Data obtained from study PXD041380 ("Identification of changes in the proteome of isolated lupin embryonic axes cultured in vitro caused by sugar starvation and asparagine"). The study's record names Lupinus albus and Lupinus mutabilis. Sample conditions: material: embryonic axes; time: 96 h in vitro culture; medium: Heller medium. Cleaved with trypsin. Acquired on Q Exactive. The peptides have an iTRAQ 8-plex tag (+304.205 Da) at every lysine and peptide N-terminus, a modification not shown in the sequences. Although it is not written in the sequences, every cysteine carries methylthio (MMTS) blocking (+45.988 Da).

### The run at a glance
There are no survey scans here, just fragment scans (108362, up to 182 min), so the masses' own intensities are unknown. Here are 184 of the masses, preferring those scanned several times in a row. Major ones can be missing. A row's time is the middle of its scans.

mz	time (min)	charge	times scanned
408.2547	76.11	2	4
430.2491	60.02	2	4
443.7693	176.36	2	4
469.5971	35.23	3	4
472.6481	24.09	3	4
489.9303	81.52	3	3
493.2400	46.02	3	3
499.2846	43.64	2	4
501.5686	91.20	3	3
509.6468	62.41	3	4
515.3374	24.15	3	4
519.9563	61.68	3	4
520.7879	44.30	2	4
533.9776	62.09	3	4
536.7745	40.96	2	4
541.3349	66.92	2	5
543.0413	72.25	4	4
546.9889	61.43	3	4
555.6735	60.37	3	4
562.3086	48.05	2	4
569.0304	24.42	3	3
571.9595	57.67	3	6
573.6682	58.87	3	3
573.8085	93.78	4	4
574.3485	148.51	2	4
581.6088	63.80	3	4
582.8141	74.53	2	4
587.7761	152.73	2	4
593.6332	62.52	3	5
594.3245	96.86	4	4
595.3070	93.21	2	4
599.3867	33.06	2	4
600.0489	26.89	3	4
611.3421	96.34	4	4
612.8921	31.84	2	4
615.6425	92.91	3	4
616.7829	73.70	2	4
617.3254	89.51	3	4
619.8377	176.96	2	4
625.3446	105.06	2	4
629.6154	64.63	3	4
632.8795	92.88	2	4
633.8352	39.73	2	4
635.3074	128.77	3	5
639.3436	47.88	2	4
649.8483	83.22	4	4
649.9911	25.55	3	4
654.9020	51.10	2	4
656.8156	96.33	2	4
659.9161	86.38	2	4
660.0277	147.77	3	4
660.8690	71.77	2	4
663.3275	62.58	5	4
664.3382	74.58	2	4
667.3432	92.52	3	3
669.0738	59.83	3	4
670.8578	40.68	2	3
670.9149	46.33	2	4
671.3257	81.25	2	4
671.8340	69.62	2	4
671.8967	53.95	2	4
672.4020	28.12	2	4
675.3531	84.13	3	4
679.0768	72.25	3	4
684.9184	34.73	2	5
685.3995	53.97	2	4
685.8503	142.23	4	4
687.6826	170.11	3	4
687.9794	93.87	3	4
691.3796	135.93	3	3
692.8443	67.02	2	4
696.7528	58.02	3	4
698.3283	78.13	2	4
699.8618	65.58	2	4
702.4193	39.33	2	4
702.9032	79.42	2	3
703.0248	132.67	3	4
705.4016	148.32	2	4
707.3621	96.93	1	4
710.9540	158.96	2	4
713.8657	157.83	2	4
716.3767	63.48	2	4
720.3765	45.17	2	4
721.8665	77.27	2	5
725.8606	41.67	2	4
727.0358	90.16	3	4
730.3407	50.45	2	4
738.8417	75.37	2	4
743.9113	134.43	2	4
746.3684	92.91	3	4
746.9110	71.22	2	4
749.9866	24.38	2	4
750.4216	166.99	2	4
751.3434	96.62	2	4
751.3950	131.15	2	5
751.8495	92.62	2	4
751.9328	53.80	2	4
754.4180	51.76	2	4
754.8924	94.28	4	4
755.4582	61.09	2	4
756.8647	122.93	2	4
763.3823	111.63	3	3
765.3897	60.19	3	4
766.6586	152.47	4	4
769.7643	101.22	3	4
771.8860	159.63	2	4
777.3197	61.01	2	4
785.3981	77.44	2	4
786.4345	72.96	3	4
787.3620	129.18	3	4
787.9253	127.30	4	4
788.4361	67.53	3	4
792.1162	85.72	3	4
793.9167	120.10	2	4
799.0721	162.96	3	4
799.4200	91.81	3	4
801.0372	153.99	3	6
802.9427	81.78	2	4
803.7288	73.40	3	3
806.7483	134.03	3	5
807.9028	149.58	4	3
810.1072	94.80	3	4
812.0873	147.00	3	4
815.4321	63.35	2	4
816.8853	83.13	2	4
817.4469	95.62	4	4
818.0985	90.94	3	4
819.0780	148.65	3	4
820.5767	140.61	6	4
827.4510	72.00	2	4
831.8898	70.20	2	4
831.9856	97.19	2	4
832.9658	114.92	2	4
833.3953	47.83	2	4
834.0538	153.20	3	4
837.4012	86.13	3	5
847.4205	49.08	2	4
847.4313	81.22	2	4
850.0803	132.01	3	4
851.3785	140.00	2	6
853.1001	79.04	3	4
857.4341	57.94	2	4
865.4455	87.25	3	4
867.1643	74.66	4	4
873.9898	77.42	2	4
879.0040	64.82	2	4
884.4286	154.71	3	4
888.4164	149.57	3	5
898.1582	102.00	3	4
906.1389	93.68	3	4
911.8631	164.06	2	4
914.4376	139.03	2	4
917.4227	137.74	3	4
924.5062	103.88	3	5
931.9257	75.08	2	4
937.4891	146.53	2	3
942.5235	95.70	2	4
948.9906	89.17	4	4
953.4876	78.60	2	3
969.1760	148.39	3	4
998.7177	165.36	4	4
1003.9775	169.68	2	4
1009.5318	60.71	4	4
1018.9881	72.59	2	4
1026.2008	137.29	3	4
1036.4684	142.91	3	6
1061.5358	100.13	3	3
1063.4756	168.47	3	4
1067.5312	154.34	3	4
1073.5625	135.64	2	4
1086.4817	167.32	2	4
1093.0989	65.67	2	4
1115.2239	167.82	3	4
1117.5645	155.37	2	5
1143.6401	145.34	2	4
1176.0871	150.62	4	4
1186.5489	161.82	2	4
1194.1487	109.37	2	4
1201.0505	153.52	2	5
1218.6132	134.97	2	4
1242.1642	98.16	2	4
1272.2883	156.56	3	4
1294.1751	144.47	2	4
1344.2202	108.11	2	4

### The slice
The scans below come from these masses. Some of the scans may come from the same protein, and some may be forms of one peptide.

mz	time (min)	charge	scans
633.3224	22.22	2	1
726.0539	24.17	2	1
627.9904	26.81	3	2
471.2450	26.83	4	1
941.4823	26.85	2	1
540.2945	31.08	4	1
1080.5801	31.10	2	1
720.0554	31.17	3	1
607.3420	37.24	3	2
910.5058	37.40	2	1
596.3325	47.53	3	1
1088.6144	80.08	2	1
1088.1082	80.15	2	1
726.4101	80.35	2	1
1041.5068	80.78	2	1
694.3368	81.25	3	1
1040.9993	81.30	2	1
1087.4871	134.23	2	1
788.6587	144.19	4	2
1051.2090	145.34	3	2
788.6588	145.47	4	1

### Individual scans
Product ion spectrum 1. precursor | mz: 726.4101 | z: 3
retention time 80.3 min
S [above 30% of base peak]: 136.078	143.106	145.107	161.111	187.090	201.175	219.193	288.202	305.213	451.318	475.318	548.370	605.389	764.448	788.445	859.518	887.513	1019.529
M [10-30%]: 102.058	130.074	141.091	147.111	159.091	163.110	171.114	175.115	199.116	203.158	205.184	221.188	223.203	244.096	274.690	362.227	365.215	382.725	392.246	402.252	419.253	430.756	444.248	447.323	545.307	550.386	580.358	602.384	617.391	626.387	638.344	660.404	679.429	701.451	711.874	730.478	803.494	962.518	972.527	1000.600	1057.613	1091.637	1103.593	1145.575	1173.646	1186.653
Rank 1: GLPSEVLGEEGPTGPK isolated at M+2
Confidence in the match: 99%
Alternatives: none in contention
Source protein: Putative vacuolar protein sorting-associated protein (Lalb_Chr01g0014931, A0A6A4R5X6, Lupinus albus)
Interpreted peaks:
y1: 451.32
b6: 887.51
b5: 788.45
b2: 475.32
y2: 548.37
a6: 859.52
y3: 605.39
cleaved tag: 305.21
y5: 803.49
b1: 362.23
y5(2+): 402.25
b7: 1000.60
b9: 1186.65
y7-NH3: 972.53
b8: 1057.61
y2(2+): 274.69
a2: 447.32
y6(2+): 430.76

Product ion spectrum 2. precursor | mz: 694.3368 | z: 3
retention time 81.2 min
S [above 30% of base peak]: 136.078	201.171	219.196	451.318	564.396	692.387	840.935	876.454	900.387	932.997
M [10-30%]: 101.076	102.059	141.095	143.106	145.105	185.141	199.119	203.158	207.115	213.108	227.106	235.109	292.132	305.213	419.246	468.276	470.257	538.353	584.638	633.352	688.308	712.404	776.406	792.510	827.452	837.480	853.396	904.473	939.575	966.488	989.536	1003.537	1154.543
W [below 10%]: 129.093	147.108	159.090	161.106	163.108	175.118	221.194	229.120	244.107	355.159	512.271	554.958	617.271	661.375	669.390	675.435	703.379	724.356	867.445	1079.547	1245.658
Rank 1: YCAPDPEQDFNK
Confidence in the match: 99%
Alternatives: none in contention
Source protein: Putative EGF-like calcium-binding domain, PA domain, complement Clr-like EGF (Lalb_Chr03g0043891, A0A6A4QYF3, Lupinus albus)
Interpreted peaks:
y1: 451.32
b5: 900.39
cleaved tag: 305.21
b3: 688.31
b1: 468.28
y4: 827.45
b2: 617.27
y10-NH3(2+): 724.36
Probably co-isolated: DNLEAGVIEPAMSK (3+), giving y2 538.35, y3 669.39, b4 776.41, y5 837.48, b7 1003.54, b9 1245.66

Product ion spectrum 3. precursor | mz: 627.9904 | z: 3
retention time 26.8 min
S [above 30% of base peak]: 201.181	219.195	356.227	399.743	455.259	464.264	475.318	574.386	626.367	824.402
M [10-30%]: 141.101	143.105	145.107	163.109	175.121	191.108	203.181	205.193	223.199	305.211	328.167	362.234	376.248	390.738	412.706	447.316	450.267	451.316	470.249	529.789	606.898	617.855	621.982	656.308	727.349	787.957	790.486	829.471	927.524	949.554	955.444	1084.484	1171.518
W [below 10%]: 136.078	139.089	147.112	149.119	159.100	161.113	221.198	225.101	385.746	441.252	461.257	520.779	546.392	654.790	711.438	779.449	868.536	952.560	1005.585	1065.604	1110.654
Rank 1: GIVHSEMPAGEGTHR
Confidence in the match: 99%
Alternatives: none in contention
Source protein: a variant or close relative of Putative pirin, rmlC-like jelly roll (Lalb_Chr06g0164611, A0A6A4QCV7, Lupinus albus)
Interpreted peaks:
y8: 824.40
b3: 574.39
b6(2+): 464.26
b6-H2O(2+): 455.26
b2: 475.32
b4(2+): 356.23
b5(2+): 399.74
b5-H2O(2+): 390.74
y1: 175.12
b1: 362.23
y11: 1171.52
y7: 727.35
y9: 955.44
cleaved tag: 305.21
y8(2+): 412.71
b7(2+): 529.79
y6: 656.31
y4: 470.25
y10: 1084.48
b6: 927.52
parent-H2O(3+): 621.98
b4: 711.44
a3: 546.39
b7-H2O(2+): 520.78
y12(2+): 654.79

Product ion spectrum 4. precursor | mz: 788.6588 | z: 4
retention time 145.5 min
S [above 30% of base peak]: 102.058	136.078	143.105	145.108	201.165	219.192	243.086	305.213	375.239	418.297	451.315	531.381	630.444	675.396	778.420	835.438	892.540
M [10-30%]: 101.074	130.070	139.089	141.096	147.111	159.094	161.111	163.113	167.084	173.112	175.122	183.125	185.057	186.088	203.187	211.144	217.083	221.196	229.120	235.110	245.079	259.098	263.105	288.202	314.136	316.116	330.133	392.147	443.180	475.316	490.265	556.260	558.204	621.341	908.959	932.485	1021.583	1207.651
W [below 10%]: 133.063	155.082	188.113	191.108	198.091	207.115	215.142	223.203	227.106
Rank 1: ILVFDEADQM[Oxidation]LAEDGFKDDSLR
Confidence in the match: 99%
Alternatives: none in contention
Source protein: RNA helicase (Lalb_Chr21g0315281, A0A6A4N7Q7, Lupinus albus)
Interpreted peaks:
b2: 531.38
b1: 418.30
b3: 630.44
b5: 892.54
y12(2+): 835.44
y3: 375.24
cleaved tag: 305.21
y1: 175.12
y8(2+): 621.34
b6: 1021.58
b8: 1207.65
internal-DEA: 316.12
internal-FDE: 392.15
y13(2+): 908.96
y4: 490.27
y2: 288.20

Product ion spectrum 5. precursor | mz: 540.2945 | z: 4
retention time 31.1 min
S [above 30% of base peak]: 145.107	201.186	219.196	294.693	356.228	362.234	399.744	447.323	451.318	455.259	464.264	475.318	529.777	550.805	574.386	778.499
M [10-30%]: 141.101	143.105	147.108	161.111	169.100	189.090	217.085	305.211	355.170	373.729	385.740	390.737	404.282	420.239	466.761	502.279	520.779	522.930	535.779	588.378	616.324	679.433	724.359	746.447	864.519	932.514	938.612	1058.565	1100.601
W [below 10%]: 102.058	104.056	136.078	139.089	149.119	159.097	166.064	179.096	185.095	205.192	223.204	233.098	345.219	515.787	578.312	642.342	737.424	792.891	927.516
Rank 1: GIVHSEMPAGEGTHK
Confidence in the match: 99%
Alternatives: none in contention
Source protein: Putative pirin, rmlC-like jelly roll (Lalb_Chr06g0164611, A0A6A4QCV7, Lupinus albus)
Interpreted peaks:
b3: 574.39
b2: 475.32
y1: 451.32
y8(2+): 550.81
b6(2+): 464.26
b1: 362.23
y2(2+): 294.69
b4(2+): 356.23
b7(2+): 529.78
b6-H2O(2+): 455.26
a2: 447.32
b5(2+): 399.74
cleaved tag: 305.21
y6(2+): 466.76
y2: 588.38
y9(2+): 616.32
b5-H2O(2+): 390.74
y8: 1100.60
y4(2+): 373.73
y4: 746.45
y7(2+): 502.28
y11(2+): 724.36
b7-H2O(2+): 520.78
y6: 932.51
b7: 1058.57
b6: 927.52
b10(2+): 642.34
y3(2+): 345.22
b8(2+): 578.31
y12(2+): 792.89

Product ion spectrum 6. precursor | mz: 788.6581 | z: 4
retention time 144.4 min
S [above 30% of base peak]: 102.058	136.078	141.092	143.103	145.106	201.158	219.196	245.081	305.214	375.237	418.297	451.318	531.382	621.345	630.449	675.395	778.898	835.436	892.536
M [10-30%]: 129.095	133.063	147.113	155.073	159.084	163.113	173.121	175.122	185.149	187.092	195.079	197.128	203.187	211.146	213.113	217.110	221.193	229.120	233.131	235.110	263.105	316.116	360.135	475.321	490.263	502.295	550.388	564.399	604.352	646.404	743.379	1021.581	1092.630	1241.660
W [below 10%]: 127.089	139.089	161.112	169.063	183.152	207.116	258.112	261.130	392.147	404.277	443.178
Same precursor as scan 4. Shared peaks include scan 4's b3, b5, b6, y1, y3, y4, y8(2+) and y12(2+).
Rank 1: ILVFDEADQM[Oxidation]LAEDGFKDDSLR
Confidence in the match: 99%
Alternatives: none in contention
Source protein: RNA helicase (Lalb_Chr21g0315281, A0A6A4N7Q7, Lupinus albus)
Interpreted peaks:
b3: 630.45
b1: 418.30
b2: 531.38
y11(2+): 778.90
b5: 892.54
y3: 375.24
y12(2+): 835.44
y8(2+): 621.35
cleaved tag: 305.21
b6: 1021.58
y1: 175.12
internal-DEA: 316.12
y4: 490.26
y10(2+): 743.38
b7: 1092.63
internal-FDE: 392.15

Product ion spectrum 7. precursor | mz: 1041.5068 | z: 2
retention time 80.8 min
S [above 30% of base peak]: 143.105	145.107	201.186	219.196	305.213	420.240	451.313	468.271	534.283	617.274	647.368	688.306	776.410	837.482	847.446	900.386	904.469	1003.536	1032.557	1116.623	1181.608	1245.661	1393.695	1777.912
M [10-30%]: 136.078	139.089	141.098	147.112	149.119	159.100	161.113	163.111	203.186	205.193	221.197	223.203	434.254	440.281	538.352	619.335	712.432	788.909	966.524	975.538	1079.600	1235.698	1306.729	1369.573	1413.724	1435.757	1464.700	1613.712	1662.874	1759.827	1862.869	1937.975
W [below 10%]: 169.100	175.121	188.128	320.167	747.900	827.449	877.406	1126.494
Rank 1: YCAPDPEQDFNK isolated at M+1
Confidence in the match: 99%
Alternatives: none in contention
Source protein: Putative EGF-like calcium-binding domain, PA domain, complement Clr-like EGF (Lalb_Chr03g0043891, A0A6A4QYF3, Lupinus albus)
Interpreted peaks:
y7: 1181.61
b5: 900.39
y1: 451.31
b1: 468.27
cleaved tag: 305.21
b3: 688.31
b2: 617.27
y9: 1393.70
y3: 712.43
imm(Y): 136.08
y11: 1613.71
a1: 440.28
y10: 1464.70
b9: 1369.57
y4: 827.45
b7: 1126.49

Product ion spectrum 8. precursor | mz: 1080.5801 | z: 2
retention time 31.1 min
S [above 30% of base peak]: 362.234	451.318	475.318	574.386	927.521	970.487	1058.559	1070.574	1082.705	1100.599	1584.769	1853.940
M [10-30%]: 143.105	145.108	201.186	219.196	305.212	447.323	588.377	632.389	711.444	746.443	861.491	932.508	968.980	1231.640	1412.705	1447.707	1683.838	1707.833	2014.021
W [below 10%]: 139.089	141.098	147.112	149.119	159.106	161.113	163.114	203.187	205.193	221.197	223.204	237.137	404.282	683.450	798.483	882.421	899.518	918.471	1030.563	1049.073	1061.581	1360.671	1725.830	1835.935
Rank 1: GIVHSEMPAGEGTHK isolated at M+2
Confidence in the match: 99%
Alternatives: none in contention
Source protein: Putative pirin, rmlC-like jelly roll (Lalb_Chr06g0164611, A0A6A4QCV7, Lupinus albus)
Interpreted peaks:
b3: 574.39
b2: 475.32
y8: 1100.60
y1: 451.32
b1: 362.23
b7: 1058.56
y12: 1584.77
parent-H2O(2+): 1070.57
b6: 927.52
y11: 1447.71
b4: 711.44
a2: 447.32
y2: 588.38
y4: 746.44
y13: 1683.84
cleaved tag: 305.21
y9: 1231.64
b14: 1707.83
b11: 1412.71
y6: 932.51
y10: 1360.67
a4: 683.45
b5: 798.48
a7: 1030.56
a6: 899.52

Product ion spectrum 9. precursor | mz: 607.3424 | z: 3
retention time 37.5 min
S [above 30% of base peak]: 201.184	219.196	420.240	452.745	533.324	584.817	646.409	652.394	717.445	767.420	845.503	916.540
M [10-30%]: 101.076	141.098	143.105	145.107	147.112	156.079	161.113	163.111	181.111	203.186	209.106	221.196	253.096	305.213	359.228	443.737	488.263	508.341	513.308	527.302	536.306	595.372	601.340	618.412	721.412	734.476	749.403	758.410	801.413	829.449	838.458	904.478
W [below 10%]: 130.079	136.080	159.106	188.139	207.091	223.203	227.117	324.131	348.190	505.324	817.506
Rank 1: DLIAQAHN[Deamidated]GSGK
Confidence in the match: 99%
Alternatives: none in contention
Source protein: RNA helicase (Lalb_Chr21g0315281, A0A6A4N7Q7, Lupinus albus)
Interpreted peaks:
y5: 767.42
b1: 420.24
b3: 646.41
b2: 533.32
y4: 652.39
b5: 845.50
b6: 916.54
b4: 717.45
y6(2+): 452.75
b8(2+): 584.82
y6: 904.48
parent-H2O(3+): 601.34
y5-H2O: 749.40
b7(2+): 527.30
cleaved tag: 305.21
internal-AH: 209.11
y2: 508.34
y6-H2O(2+): 443.74
a3: 618.41
y3: 595.37
y7(2+): 488.26
a5: 817.51
a2: 505.32
internal-AHN[Deamidated]: 324.13

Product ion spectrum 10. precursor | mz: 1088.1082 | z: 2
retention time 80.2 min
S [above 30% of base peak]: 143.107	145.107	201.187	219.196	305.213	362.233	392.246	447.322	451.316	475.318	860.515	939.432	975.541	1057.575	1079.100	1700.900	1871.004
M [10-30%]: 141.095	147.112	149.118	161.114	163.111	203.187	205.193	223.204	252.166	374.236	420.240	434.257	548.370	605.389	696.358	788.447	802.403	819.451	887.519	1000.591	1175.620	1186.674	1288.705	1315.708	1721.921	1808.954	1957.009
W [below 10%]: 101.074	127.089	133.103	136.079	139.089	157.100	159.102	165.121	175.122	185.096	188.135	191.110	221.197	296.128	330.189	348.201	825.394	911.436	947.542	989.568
Rank 1: GLPSEVLGEEGPTGPK
Confidence in the match: 99%
Alternatives: none in contention
Source protein: Putative vacuolar protein sorting-associated protein (Lalb_Chr01g0014931, A0A6A4R5X6, Lupinus albus)
Interpreted peaks:
b2: 475.32
b1: 362.23
y14: 1700.90
y1: 451.32
a2: 447.32
parent-H2O(2+): 1079.10
y6: 860.52
cleaved tag: 305.21
y2: 548.37
b6: 887.52
b5: 788.45
b7: 1000.59
b10: 1315.71
y3: 605.39
y9: 1175.62
y10: 1288.71
b9: 1186.67
y7: 989.57

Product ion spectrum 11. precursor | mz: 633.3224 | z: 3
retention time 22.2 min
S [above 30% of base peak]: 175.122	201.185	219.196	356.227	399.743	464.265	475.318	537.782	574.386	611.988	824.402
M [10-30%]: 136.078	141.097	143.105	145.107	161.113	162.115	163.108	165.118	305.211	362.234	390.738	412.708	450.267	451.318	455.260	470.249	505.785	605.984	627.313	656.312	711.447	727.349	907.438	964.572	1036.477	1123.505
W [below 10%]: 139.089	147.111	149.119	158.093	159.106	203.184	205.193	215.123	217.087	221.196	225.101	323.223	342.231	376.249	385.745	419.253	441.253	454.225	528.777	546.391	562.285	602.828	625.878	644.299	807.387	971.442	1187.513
Relative to scan 3, this peptide measures about 16.00 Da heavier. Recurring here: scan 3's b5(2+), b6(2+), y1, y4, y6, y7, y8 and y8(2+). Moved by the same mass, divided by the ion's charge: that scan's b7(2+) to 537.78, y9 to 971.44, y11 to 1187.51.
Rank 1: GIVHSEM[Oxidation]PAGEGTHR
Confidence in the match: 99%
Alternatives: none in contention
Source protein: a variant or close relative of Putative pirin, rmlC-like jelly roll (Lalb_Chr06g0164611, A0A6A4QCV7, Lupinus albus)
Interpreted peaks:
y8: 824.40
b3: 574.39
parent-CH4SO(3+): 611.99
b2: 475.32
b6(2+): 464.27
b4(2+): 356.23
b5(2+): 399.74
y1: 175.12
b7(2+): 537.78
b6-H2O(2+): 455.26
b1: 362.23
y6: 656.31
y9-CH4SO: 907.44
b5-H2O(2+): 390.74
y7: 727.35
y4: 470.25
parent-H2O(3+): 627.31
cleaved tag: 305.21
y8(2+): 412.71
y10-CH4SO: 1036.48
b4: 711.45
y9: 971.44
a3: 546.39
y11: 1187.51
internal-HS: 225.10
b7-H2O(2+): 528.78
y1-NH3: 158.09

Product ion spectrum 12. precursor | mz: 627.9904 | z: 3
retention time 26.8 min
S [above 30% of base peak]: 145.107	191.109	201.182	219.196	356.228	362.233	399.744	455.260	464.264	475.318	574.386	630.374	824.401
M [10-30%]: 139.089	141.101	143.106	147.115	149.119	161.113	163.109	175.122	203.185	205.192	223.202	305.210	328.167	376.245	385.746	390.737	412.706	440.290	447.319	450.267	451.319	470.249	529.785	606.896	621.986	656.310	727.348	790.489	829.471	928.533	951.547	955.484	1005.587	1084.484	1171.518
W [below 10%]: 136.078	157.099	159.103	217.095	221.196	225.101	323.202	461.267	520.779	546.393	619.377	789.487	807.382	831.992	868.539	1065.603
Same precursor as scan 3 and at about the same time. Recurring here: that scan's y1, y4, y6, y7, y8, y8(2+), y10 and y11.
Rank 1: GIVHSEMPAGEGTHR
Confidence in the match: 99%
Alternatives: none in contention
Source protein: a variant or close relative of Putative pirin, rmlC-like jelly roll (Lalb_Chr06g0164611, A0A6A4QCV7, Lupinus albus)
Interpreted peaks:
y8: 824.40
b3: 574.39
b6(2+): 464.26
b6-H2O(2+): 455.26
b2: 475.32
b4(2+): 356.23
b5(2+): 399.74
b1: 362.23
b5-H2O(2+): 390.74
y1: 175.12
y11: 1171.52
cleaved tag: 305.21
y7: 727.35
y8(2+): 412.71
a2: 447.32
y6: 656.31
y4: 470.25
b7(2+): 529.79
parent-H2O(3+): 621.99
y10: 1084.48
a3: 546.39
y8-NH3: 807.38
b7-H2O(2+): 520.78

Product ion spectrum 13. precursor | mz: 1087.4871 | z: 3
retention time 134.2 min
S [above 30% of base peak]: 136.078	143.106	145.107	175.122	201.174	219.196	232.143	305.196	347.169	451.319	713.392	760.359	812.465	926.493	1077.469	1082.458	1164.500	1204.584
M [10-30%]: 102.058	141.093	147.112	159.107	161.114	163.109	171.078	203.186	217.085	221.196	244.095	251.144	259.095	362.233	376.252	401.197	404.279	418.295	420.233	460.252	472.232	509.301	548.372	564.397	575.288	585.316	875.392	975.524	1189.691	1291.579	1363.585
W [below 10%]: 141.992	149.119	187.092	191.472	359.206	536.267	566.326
Rank 1: unknown

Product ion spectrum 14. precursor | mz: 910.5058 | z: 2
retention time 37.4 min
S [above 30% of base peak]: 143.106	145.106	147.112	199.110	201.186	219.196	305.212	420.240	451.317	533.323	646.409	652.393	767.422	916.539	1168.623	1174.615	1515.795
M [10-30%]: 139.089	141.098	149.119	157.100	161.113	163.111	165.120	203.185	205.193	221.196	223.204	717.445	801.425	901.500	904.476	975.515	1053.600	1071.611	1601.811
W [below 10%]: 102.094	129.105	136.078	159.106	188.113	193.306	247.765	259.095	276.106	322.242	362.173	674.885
Same neutral mass as scan 9, in a different charge state and at about the same time. Shared peaks include that scan's b1, b2, b3, b4, b6, y4, y5 and y6.
Rank 1: DLIAQAHN[Deamidated]GSGK
Confidence in the match: 99%
Alternatives: none in contention
Source protein: RNA helicase (Lalb_Chr21g0315281, A0A6A4N7Q7, Lupinus albus)
Interpreted peaks:
b1: 420.24
y4: 652.39
b3: 646.41
y5: 767.42
b2: 533.32
y1: 451.32
b6: 916.54
b8: 1168.62
y9: 1174.62
cleaved tag: 305.21
y6: 904.48
b4: 717.45
b7: 1053.60
parent-H2O(2+): 901.50
y7: 975.52

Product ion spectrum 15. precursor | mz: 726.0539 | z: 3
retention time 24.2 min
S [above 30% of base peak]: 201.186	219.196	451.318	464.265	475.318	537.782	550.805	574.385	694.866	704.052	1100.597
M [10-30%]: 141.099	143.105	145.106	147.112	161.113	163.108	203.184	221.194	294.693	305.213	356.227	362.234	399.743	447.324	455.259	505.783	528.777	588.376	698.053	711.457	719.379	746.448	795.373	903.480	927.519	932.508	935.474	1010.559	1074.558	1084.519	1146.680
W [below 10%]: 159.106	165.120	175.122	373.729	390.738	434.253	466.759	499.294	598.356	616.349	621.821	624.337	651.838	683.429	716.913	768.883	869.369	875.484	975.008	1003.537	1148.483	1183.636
Rank 1: GIVHSEM[Oxidation]PAGEGTHK isolated at M+2
Confidence in the match: 99%
Alternatives: none in contention
Source protein: Putative pirin, rmlC-like jelly roll (Lalb_Chr06g0164611, A0A6A4QCV7, Lupinus albus)
Interpreted peaks:
parent-CH4SO(3+): 704.05
b7(2+): 537.78
b3: 574.39
y1: 451.32
y8: 1100.60
b6(2+): 464.27
b2: 475.32
y8(2+): 550.81
b1: 362.23
y6: 932.51
y2: 588.38
b5(2+): 399.74
y4: 746.45
b4(2+): 356.23
b6-H2O(2+): 455.26
parent-H2O(3+): 719.38
b6: 927.52
cleaved tag: 305.21
y2(2+): 294.69
a2: 447.32
b7-CH4SO: 1010.56
b7-H2O(2+): 528.78
b7: 1074.56
b5-H2O(2+): 390.74
y7: 1003.54
b9(2+): 621.82
y6(2+): 466.76
y5: 875.48
y4(2+): 373.73
y9-CH4SO: 1183.64

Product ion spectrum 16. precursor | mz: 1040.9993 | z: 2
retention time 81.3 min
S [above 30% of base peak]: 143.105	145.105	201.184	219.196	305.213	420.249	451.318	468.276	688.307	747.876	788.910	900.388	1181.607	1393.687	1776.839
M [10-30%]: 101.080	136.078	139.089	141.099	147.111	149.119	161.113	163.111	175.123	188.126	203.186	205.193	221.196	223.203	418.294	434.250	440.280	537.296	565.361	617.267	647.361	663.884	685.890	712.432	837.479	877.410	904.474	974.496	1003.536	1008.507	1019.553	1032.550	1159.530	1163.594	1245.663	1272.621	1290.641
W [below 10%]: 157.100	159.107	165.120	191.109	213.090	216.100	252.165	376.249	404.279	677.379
Same neutral mass as scan 2, in a different charge state and at about the same time. Recurring here: that scan's b1, b2, b3, b5 and y1.
Rank 1: YCAPDPEQDFNK
Confidence in the match: 99%
Alternatives: none in contention
Source protein: Putative EGF-like calcium-binding domain, PA domain, complement Clr-like EGF (Lalb_Chr03g0043891, A0A6A4QYF3, Lupinus albus)
Interpreted peaks:
b5: 900.39
y1: 451.32
y7: 1181.61
cleaved tag: 305.21
b3: 688.31
b1: 468.28
y9: 1393.69
imm(Y): 136.08
b2: 617.27
y3: 712.43
a1: 440.28
y2: 565.36
y7-H2O: 1163.59

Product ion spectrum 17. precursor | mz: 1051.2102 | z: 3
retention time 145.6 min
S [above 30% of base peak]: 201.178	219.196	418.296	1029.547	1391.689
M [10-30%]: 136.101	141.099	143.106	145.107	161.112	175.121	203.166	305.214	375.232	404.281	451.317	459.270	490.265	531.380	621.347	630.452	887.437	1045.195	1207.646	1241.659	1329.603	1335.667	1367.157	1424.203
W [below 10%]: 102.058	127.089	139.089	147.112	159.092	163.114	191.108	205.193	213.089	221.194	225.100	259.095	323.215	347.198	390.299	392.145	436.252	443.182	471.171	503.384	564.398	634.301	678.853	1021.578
The same neutral mass as scan 4, at another charge and at about the same time. Recurring here: that scan's b2, b3, b6, b8, y1, y3, y4 and y8(2+).
Rank 1: ILVFDEADQM[Oxidation]LAEDGFKDDSLR
Confidence in the match: 90%
Alternatives: none in contention
Source protein: RNA helicase (Lalb_Chr21g0315281, A0A6A4N7Q7, Lupinus albus)
Interpreted peaks:
b1: 418.30
y8(2+): 621.35
y3: 375.23
b2: 531.38
b20-NH3(2+): 1424.20
cleaved tag: 305.21
b3: 630.45
b8: 1207.65
y8: 1241.66
parent-H2O(3+): 1045.20
y4: 490.27
y1: 175.12
b6: 1021.58
y9(2+): 678.85
a2: 503.38
a1: 390.30
internal-FDE: 392.15

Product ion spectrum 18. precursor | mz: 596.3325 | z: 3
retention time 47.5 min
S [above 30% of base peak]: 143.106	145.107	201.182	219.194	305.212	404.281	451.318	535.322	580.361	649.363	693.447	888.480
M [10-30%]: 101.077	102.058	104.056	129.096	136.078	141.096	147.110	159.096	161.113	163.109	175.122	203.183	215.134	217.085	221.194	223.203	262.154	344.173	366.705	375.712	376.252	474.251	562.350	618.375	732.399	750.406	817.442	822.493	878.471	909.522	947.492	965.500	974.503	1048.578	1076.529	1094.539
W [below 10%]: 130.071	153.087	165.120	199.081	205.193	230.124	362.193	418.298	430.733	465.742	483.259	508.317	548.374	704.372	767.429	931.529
Rank 1: VMNTQSEIEK
Confidence in the match: 99%
Alternatives: none in contention
Source protein: Putative pirin, rmlC-like jelly roll (Lalb_Chr06g0164611, A0A6A4QCV7, Lupinus albus)
Interpreted peaks:
b1: 404.28
y1: 451.32
y2: 580.36
b3: 649.36
b2: 535.32
cleaved tag: 305.21
y3: 693.45
b7: 1094.54
y5: 909.52
y2-H2O: 562.35
b5: 878.47
b4: 750.41
b6-H2O: 947.49
b4-H2O: 732.40
b7-H2O: 1076.53
b6: 965.50
y4: 822.49

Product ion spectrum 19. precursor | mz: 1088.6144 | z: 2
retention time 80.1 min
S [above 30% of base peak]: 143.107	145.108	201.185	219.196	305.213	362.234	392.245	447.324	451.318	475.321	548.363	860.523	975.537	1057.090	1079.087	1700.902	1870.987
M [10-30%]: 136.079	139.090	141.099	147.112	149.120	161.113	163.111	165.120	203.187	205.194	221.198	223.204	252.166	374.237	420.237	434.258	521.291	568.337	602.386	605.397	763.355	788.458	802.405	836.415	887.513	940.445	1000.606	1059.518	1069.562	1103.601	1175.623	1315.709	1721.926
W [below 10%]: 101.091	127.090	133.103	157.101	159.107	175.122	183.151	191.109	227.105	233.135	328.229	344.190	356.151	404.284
Rank 1: GLPSEVLGEEGPTGPK isolated at M+1
Confidence in the match: 99%
Alternatives: none in contention
Source protein: Putative vacuolar protein sorting-associated protein (Lalb_Chr01g0014931, A0A6A4R5X6, Lupinus albus)
Interpreted peaks:
b2: 475.32
b1: 362.23
y1: 451.32
y14: 1700.90
a2: 447.32
cleaved tag: 305.21
y2: 548.36
parent-H2O(2+): 1079.09
y6: 860.52
b6: 887.51
y9: 1175.62
y3: 605.40
b7: 1000.61
b5: 788.46
b10: 1315.71

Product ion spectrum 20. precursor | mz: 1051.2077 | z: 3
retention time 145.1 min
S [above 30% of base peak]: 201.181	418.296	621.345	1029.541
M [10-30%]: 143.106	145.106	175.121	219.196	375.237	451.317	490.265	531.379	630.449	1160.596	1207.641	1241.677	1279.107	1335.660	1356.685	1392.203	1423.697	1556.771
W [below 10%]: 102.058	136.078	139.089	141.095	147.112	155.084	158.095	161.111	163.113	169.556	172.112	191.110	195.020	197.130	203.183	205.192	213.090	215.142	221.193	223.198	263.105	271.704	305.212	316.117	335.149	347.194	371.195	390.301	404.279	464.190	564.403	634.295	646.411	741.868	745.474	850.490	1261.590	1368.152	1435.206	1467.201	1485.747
The same neutral mass as scan 6, at another charge. The peaks in common include scan 6's b1, b2, b3, y1, y3, y4 and y8(2+).
Rank 1: ILVFDEADQM[Oxidation]LAEDGFKDDSLR
Confidence in the match: 98%
Alternatives: none in contention
Source protein: RNA helicase (Lalb_Chr21g0315281, A0A6A4N7Q7, Lupinus albus)
Interpreted peaks:
b1: 418.30
y8(2+): 621.35
b2: 531.38
y3: 375.24
b20-H2O(2+): 1423.70
b3: 630.45
y8: 1241.68
y11: 1556.77
b8: 1207.64
y4: 490.27
y1: 175.12
y9: 1356.69
y19(2+): 1261.59
cleaved tag: 305.21
y10: 1485.75
a1: 390.30
y1-NH3: 158.10

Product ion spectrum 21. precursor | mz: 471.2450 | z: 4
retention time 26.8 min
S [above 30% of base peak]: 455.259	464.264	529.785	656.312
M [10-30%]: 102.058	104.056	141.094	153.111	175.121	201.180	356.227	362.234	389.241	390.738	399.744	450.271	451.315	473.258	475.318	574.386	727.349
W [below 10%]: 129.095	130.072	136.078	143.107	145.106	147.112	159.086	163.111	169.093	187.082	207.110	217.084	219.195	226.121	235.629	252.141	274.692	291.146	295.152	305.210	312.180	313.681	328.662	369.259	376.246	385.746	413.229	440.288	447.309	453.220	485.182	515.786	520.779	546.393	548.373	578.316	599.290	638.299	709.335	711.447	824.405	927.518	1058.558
The same neutral mass as scan 3, at another charge and at about the same time. The peaks in common include scan 3's b5(2+), b6, b6(2+), b7(2+), y1, y6, y7 and y8.
Rank 1: GIVHSEMPAGEGTHR
Confidence in the match: 99%
Alternatives: none in contention
Source protein: a variant or close relative of Putative pirin, rmlC-like jelly roll (Lalb_Chr06g0164611, A0A6A4QCV7, Lupinus albus)
Interpreted peaks:
b6(2+): 464.26
b7(2+): 529.79
b6-H2O(2+): 455.26
y6: 656.31
b3: 574.39
b4(2+): 356.23
y1: 175.12
b2: 475.32
b5(2+): 399.74
b5-H2O(2+): 390.74
b1: 362.23
y7: 727.35
b7-H2O(2+): 520.78
y8: 824.41
y5: 599.29
y2: 312.18
internal-SE: 217.08
y5-H2O(2+): 291.15
y6-H2O: 638.30
internal-PAG: 226.12
y3: 413.23
y4(2+): 235.63
y2-NH3: 295.15
b4: 711.45
y4-NH3: 453.22
b8(2+): 578.32
b6: 927.52
y7-H2O: 709.34
b7: 1058.56
internal-HSEM: 485.18
y6(2+): 328.66
a3: 546.39

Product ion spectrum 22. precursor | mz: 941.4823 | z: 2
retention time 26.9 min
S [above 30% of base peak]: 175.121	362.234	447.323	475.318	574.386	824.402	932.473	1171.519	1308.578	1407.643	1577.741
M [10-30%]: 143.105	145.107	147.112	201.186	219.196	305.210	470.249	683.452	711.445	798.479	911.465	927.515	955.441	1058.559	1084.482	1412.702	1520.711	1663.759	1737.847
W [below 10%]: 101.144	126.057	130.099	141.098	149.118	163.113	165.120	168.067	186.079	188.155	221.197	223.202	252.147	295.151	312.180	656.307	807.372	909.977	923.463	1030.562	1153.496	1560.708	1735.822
Same neutral mass as scan 3, at another charge and at about the same time. The peaks in common include scan 3's b6, y1, y4, y6, y8, y9, y10 and y11.
Rank 1: GIVHSEMPAGEGTHR
Confidence in the match: 99%
Alternatives: none in contention
Source protein: a variant or close relative of Putative pirin, rmlC-like jelly roll (Lalb_Chr06g0164611, A0A6A4QCV7, Lupinus albus)
Interpreted peaks:
b2: 475.32
y12: 1308.58
b1: 362.23
b3: 574.39
y13: 1407.64
y11: 1171.52
parent-H2O(2+): 932.47
y8: 824.40
y1: 175.12
a2: 447.32
y9: 955.44
y4: 470.25
b6: 927.52
b4: 711.45
b7: 1058.56
y10: 1084.48
a4: 683.45
y14: 1520.71
b5: 798.48
cleaved tag: 305.21
b11: 1412.70
y8-NH3: 807.37
y6: 656.31
y11-H2O: 1153.50
a7: 1030.56
y2: 312.18
y2-NH3: 295.15

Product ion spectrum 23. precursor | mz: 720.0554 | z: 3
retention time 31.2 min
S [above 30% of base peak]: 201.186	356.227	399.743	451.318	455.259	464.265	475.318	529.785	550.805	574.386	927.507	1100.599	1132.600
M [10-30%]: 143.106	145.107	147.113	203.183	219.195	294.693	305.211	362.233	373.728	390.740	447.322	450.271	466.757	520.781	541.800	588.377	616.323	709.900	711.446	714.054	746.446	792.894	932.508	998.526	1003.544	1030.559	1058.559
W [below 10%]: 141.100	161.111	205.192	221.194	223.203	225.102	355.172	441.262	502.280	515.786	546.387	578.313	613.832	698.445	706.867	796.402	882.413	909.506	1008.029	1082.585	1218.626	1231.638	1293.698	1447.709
Same neutral mass as scan 5, at another charge and at about the same time. Recurring here: scan 5's y4(2+), y6, y6(2+), y7(2+), y8, y8(2+), y9(2+) and y12(2+).
Rank 1: GIVHSEMPAGEGTHK
Confidence in the match: 99%
Alternatives: none in contention
Source protein: Putative pirin, rmlC-like jelly roll (Lalb_Chr06g0164611, A0A6A4QCV7, Lupinus albus)
Interpreted peaks:
b6(2+): 464.27
b3: 574.39
y8: 1100.60
y8(2+): 550.81
b6-H2O(2+): 455.26
b2: 475.32
y1: 451.32
b7(2+): 529.79
b4(2+): 356.23
b5(2+): 399.74
b1: 362.23
b7: 1058.56
y2: 588.38
b5-H2O(2+): 390.74
y4: 746.45
y6: 932.51
b4: 711.45
y2(2+): 294.69
y7: 1003.54
parent-H2O(3+): 714.05
y6(2+): 466.76
a2: 447.32
cleaved tag: 305.21
a7: 1030.56
y9(2+): 616.32
y12(2+): 792.89
y8-H2O(2+): 541.80
b7-H2O(2+): 520.78
y4(2+): 373.73
y7(2+): 502.28
b9(2+): 613.83
y9: 1231.64
b8(2+): 578.31
b11(2+): 706.87
y11: 1447.71
a3: 546.39
y8-H2O: 1082.59
b6-H2O: 909.51

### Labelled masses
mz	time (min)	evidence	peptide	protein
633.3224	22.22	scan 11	GIVHSEM[Oxidation]PAGEGTHR	a variant or close relative of Putative pirin, rmlC-like jelly roll (A0A6A4QCV7)
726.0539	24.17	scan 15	GIVHSEM[Oxidation]PAGEGTHK isolated at M+2	Putative pirin, rmlC-like jelly roll (A0A6A4QCV7)
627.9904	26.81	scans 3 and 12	GIVHSEMPAGEGTHR	a variant or close relative of Putative pirin, rmlC-like jelly roll (A0A6A4QCV7)
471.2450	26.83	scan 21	GIVHSEMPAGEGTHR	a variant or close relative of Putative pirin, rmlC-like jelly roll (A0A6A4QCV7)
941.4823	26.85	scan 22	GIVHSEMPAGEGTHR	a variant or close relative of Putative pirin, rmlC-like jelly roll (A0A6A4QCV7)
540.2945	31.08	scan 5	GIVHSEMPAGEGTHK	Putative pirin, rmlC-like jelly roll (A0A6A4QCV7)
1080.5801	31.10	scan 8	GIVHSEMPAGEGTHK isolated at M+2	Putative pirin, rmlC-like jelly roll (A0A6A4QCV7)
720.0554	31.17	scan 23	GIVHSEMPAGEGTHK	Putative pirin, rmlC-like jelly roll (A0A6A4QCV7)
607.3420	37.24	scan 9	DLIAQAHN[Deamidated]GSGK	RNA helicase (A0A6A4N7Q7)
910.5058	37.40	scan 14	DLIAQAHN[Deamidated]GSGK	RNA helicase (A0A6A4N7Q7)
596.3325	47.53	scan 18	VMNTQSEIEK	Putative pirin, rmlC-like jelly roll (A0A6A4QCV7)
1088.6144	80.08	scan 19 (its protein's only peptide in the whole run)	GLPSEVLGEEGPTGPK isolated at M+1	Putative vacuolar protein sorting-associated protein (A0A6A4R5X6) (rests on one peptide)
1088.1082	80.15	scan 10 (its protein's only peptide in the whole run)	GLPSEVLGEEGPTGPK	Putative vacuolar protein sorting-associated protein (A0A6A4R5X6) (rests on one peptide)
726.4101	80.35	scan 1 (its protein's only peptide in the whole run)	GLPSEVLGEEGPTGPK isolated at M+2	Putative vacuolar protein sorting-associated protein (A0A6A4R5X6) (rests on one peptide)
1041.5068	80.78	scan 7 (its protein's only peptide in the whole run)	YCAPDPEQDFNK isolated at M+1	Putative EGF-like calcium-binding domain, PA domain, complement Clr-like EGF (A0A6A4QYF3) (rests on one peptide)
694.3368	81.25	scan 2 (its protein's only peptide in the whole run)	YCAPDPEQDFNK	Putative EGF-like calcium-binding domain, PA domain, complement Clr-like EGF (A0A6A4QYF3) (rests on one peptide)
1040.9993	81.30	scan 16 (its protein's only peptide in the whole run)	YCAPDPEQDFNK	Putative EGF-like calcium-binding domain, PA domain, complement Clr-like EGF (A0A6A4QYF3) (rests on one peptide)
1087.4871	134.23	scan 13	unassigned	-
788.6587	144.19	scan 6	ILVFDEADQM[Oxidation]LAEDGFKDDSLR	RNA helicase (A0A6A4N7Q7)
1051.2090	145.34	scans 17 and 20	ILVFDEADQM[Oxidation]LAEDGFKDDSLR	RNA helicase (A0A6A4N7Q7)
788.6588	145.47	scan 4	ILVFDEADQM[Oxidation]LAEDGFKDDSLR	RNA helicase (A0A6A4N7Q7)

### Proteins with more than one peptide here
- Scans 3, 5, 8, 11, 12, 15, 18, 21, 22 and 23: 3 peptides of Putative pirin, rmlC-like jelly roll (Lalb_Chr06g0164611, A0A6A4QCV7, Lupinus albus) or of its close relatives.
- Scans 4, 6, 9, 14, 17 and 20: 2 peptides of RNA helicase (Lalb_Chr21g0315281, A0A6A4N7Q7, Lupinus albus). These scans cover residues 161-172 and 269-290 of its 529 residues.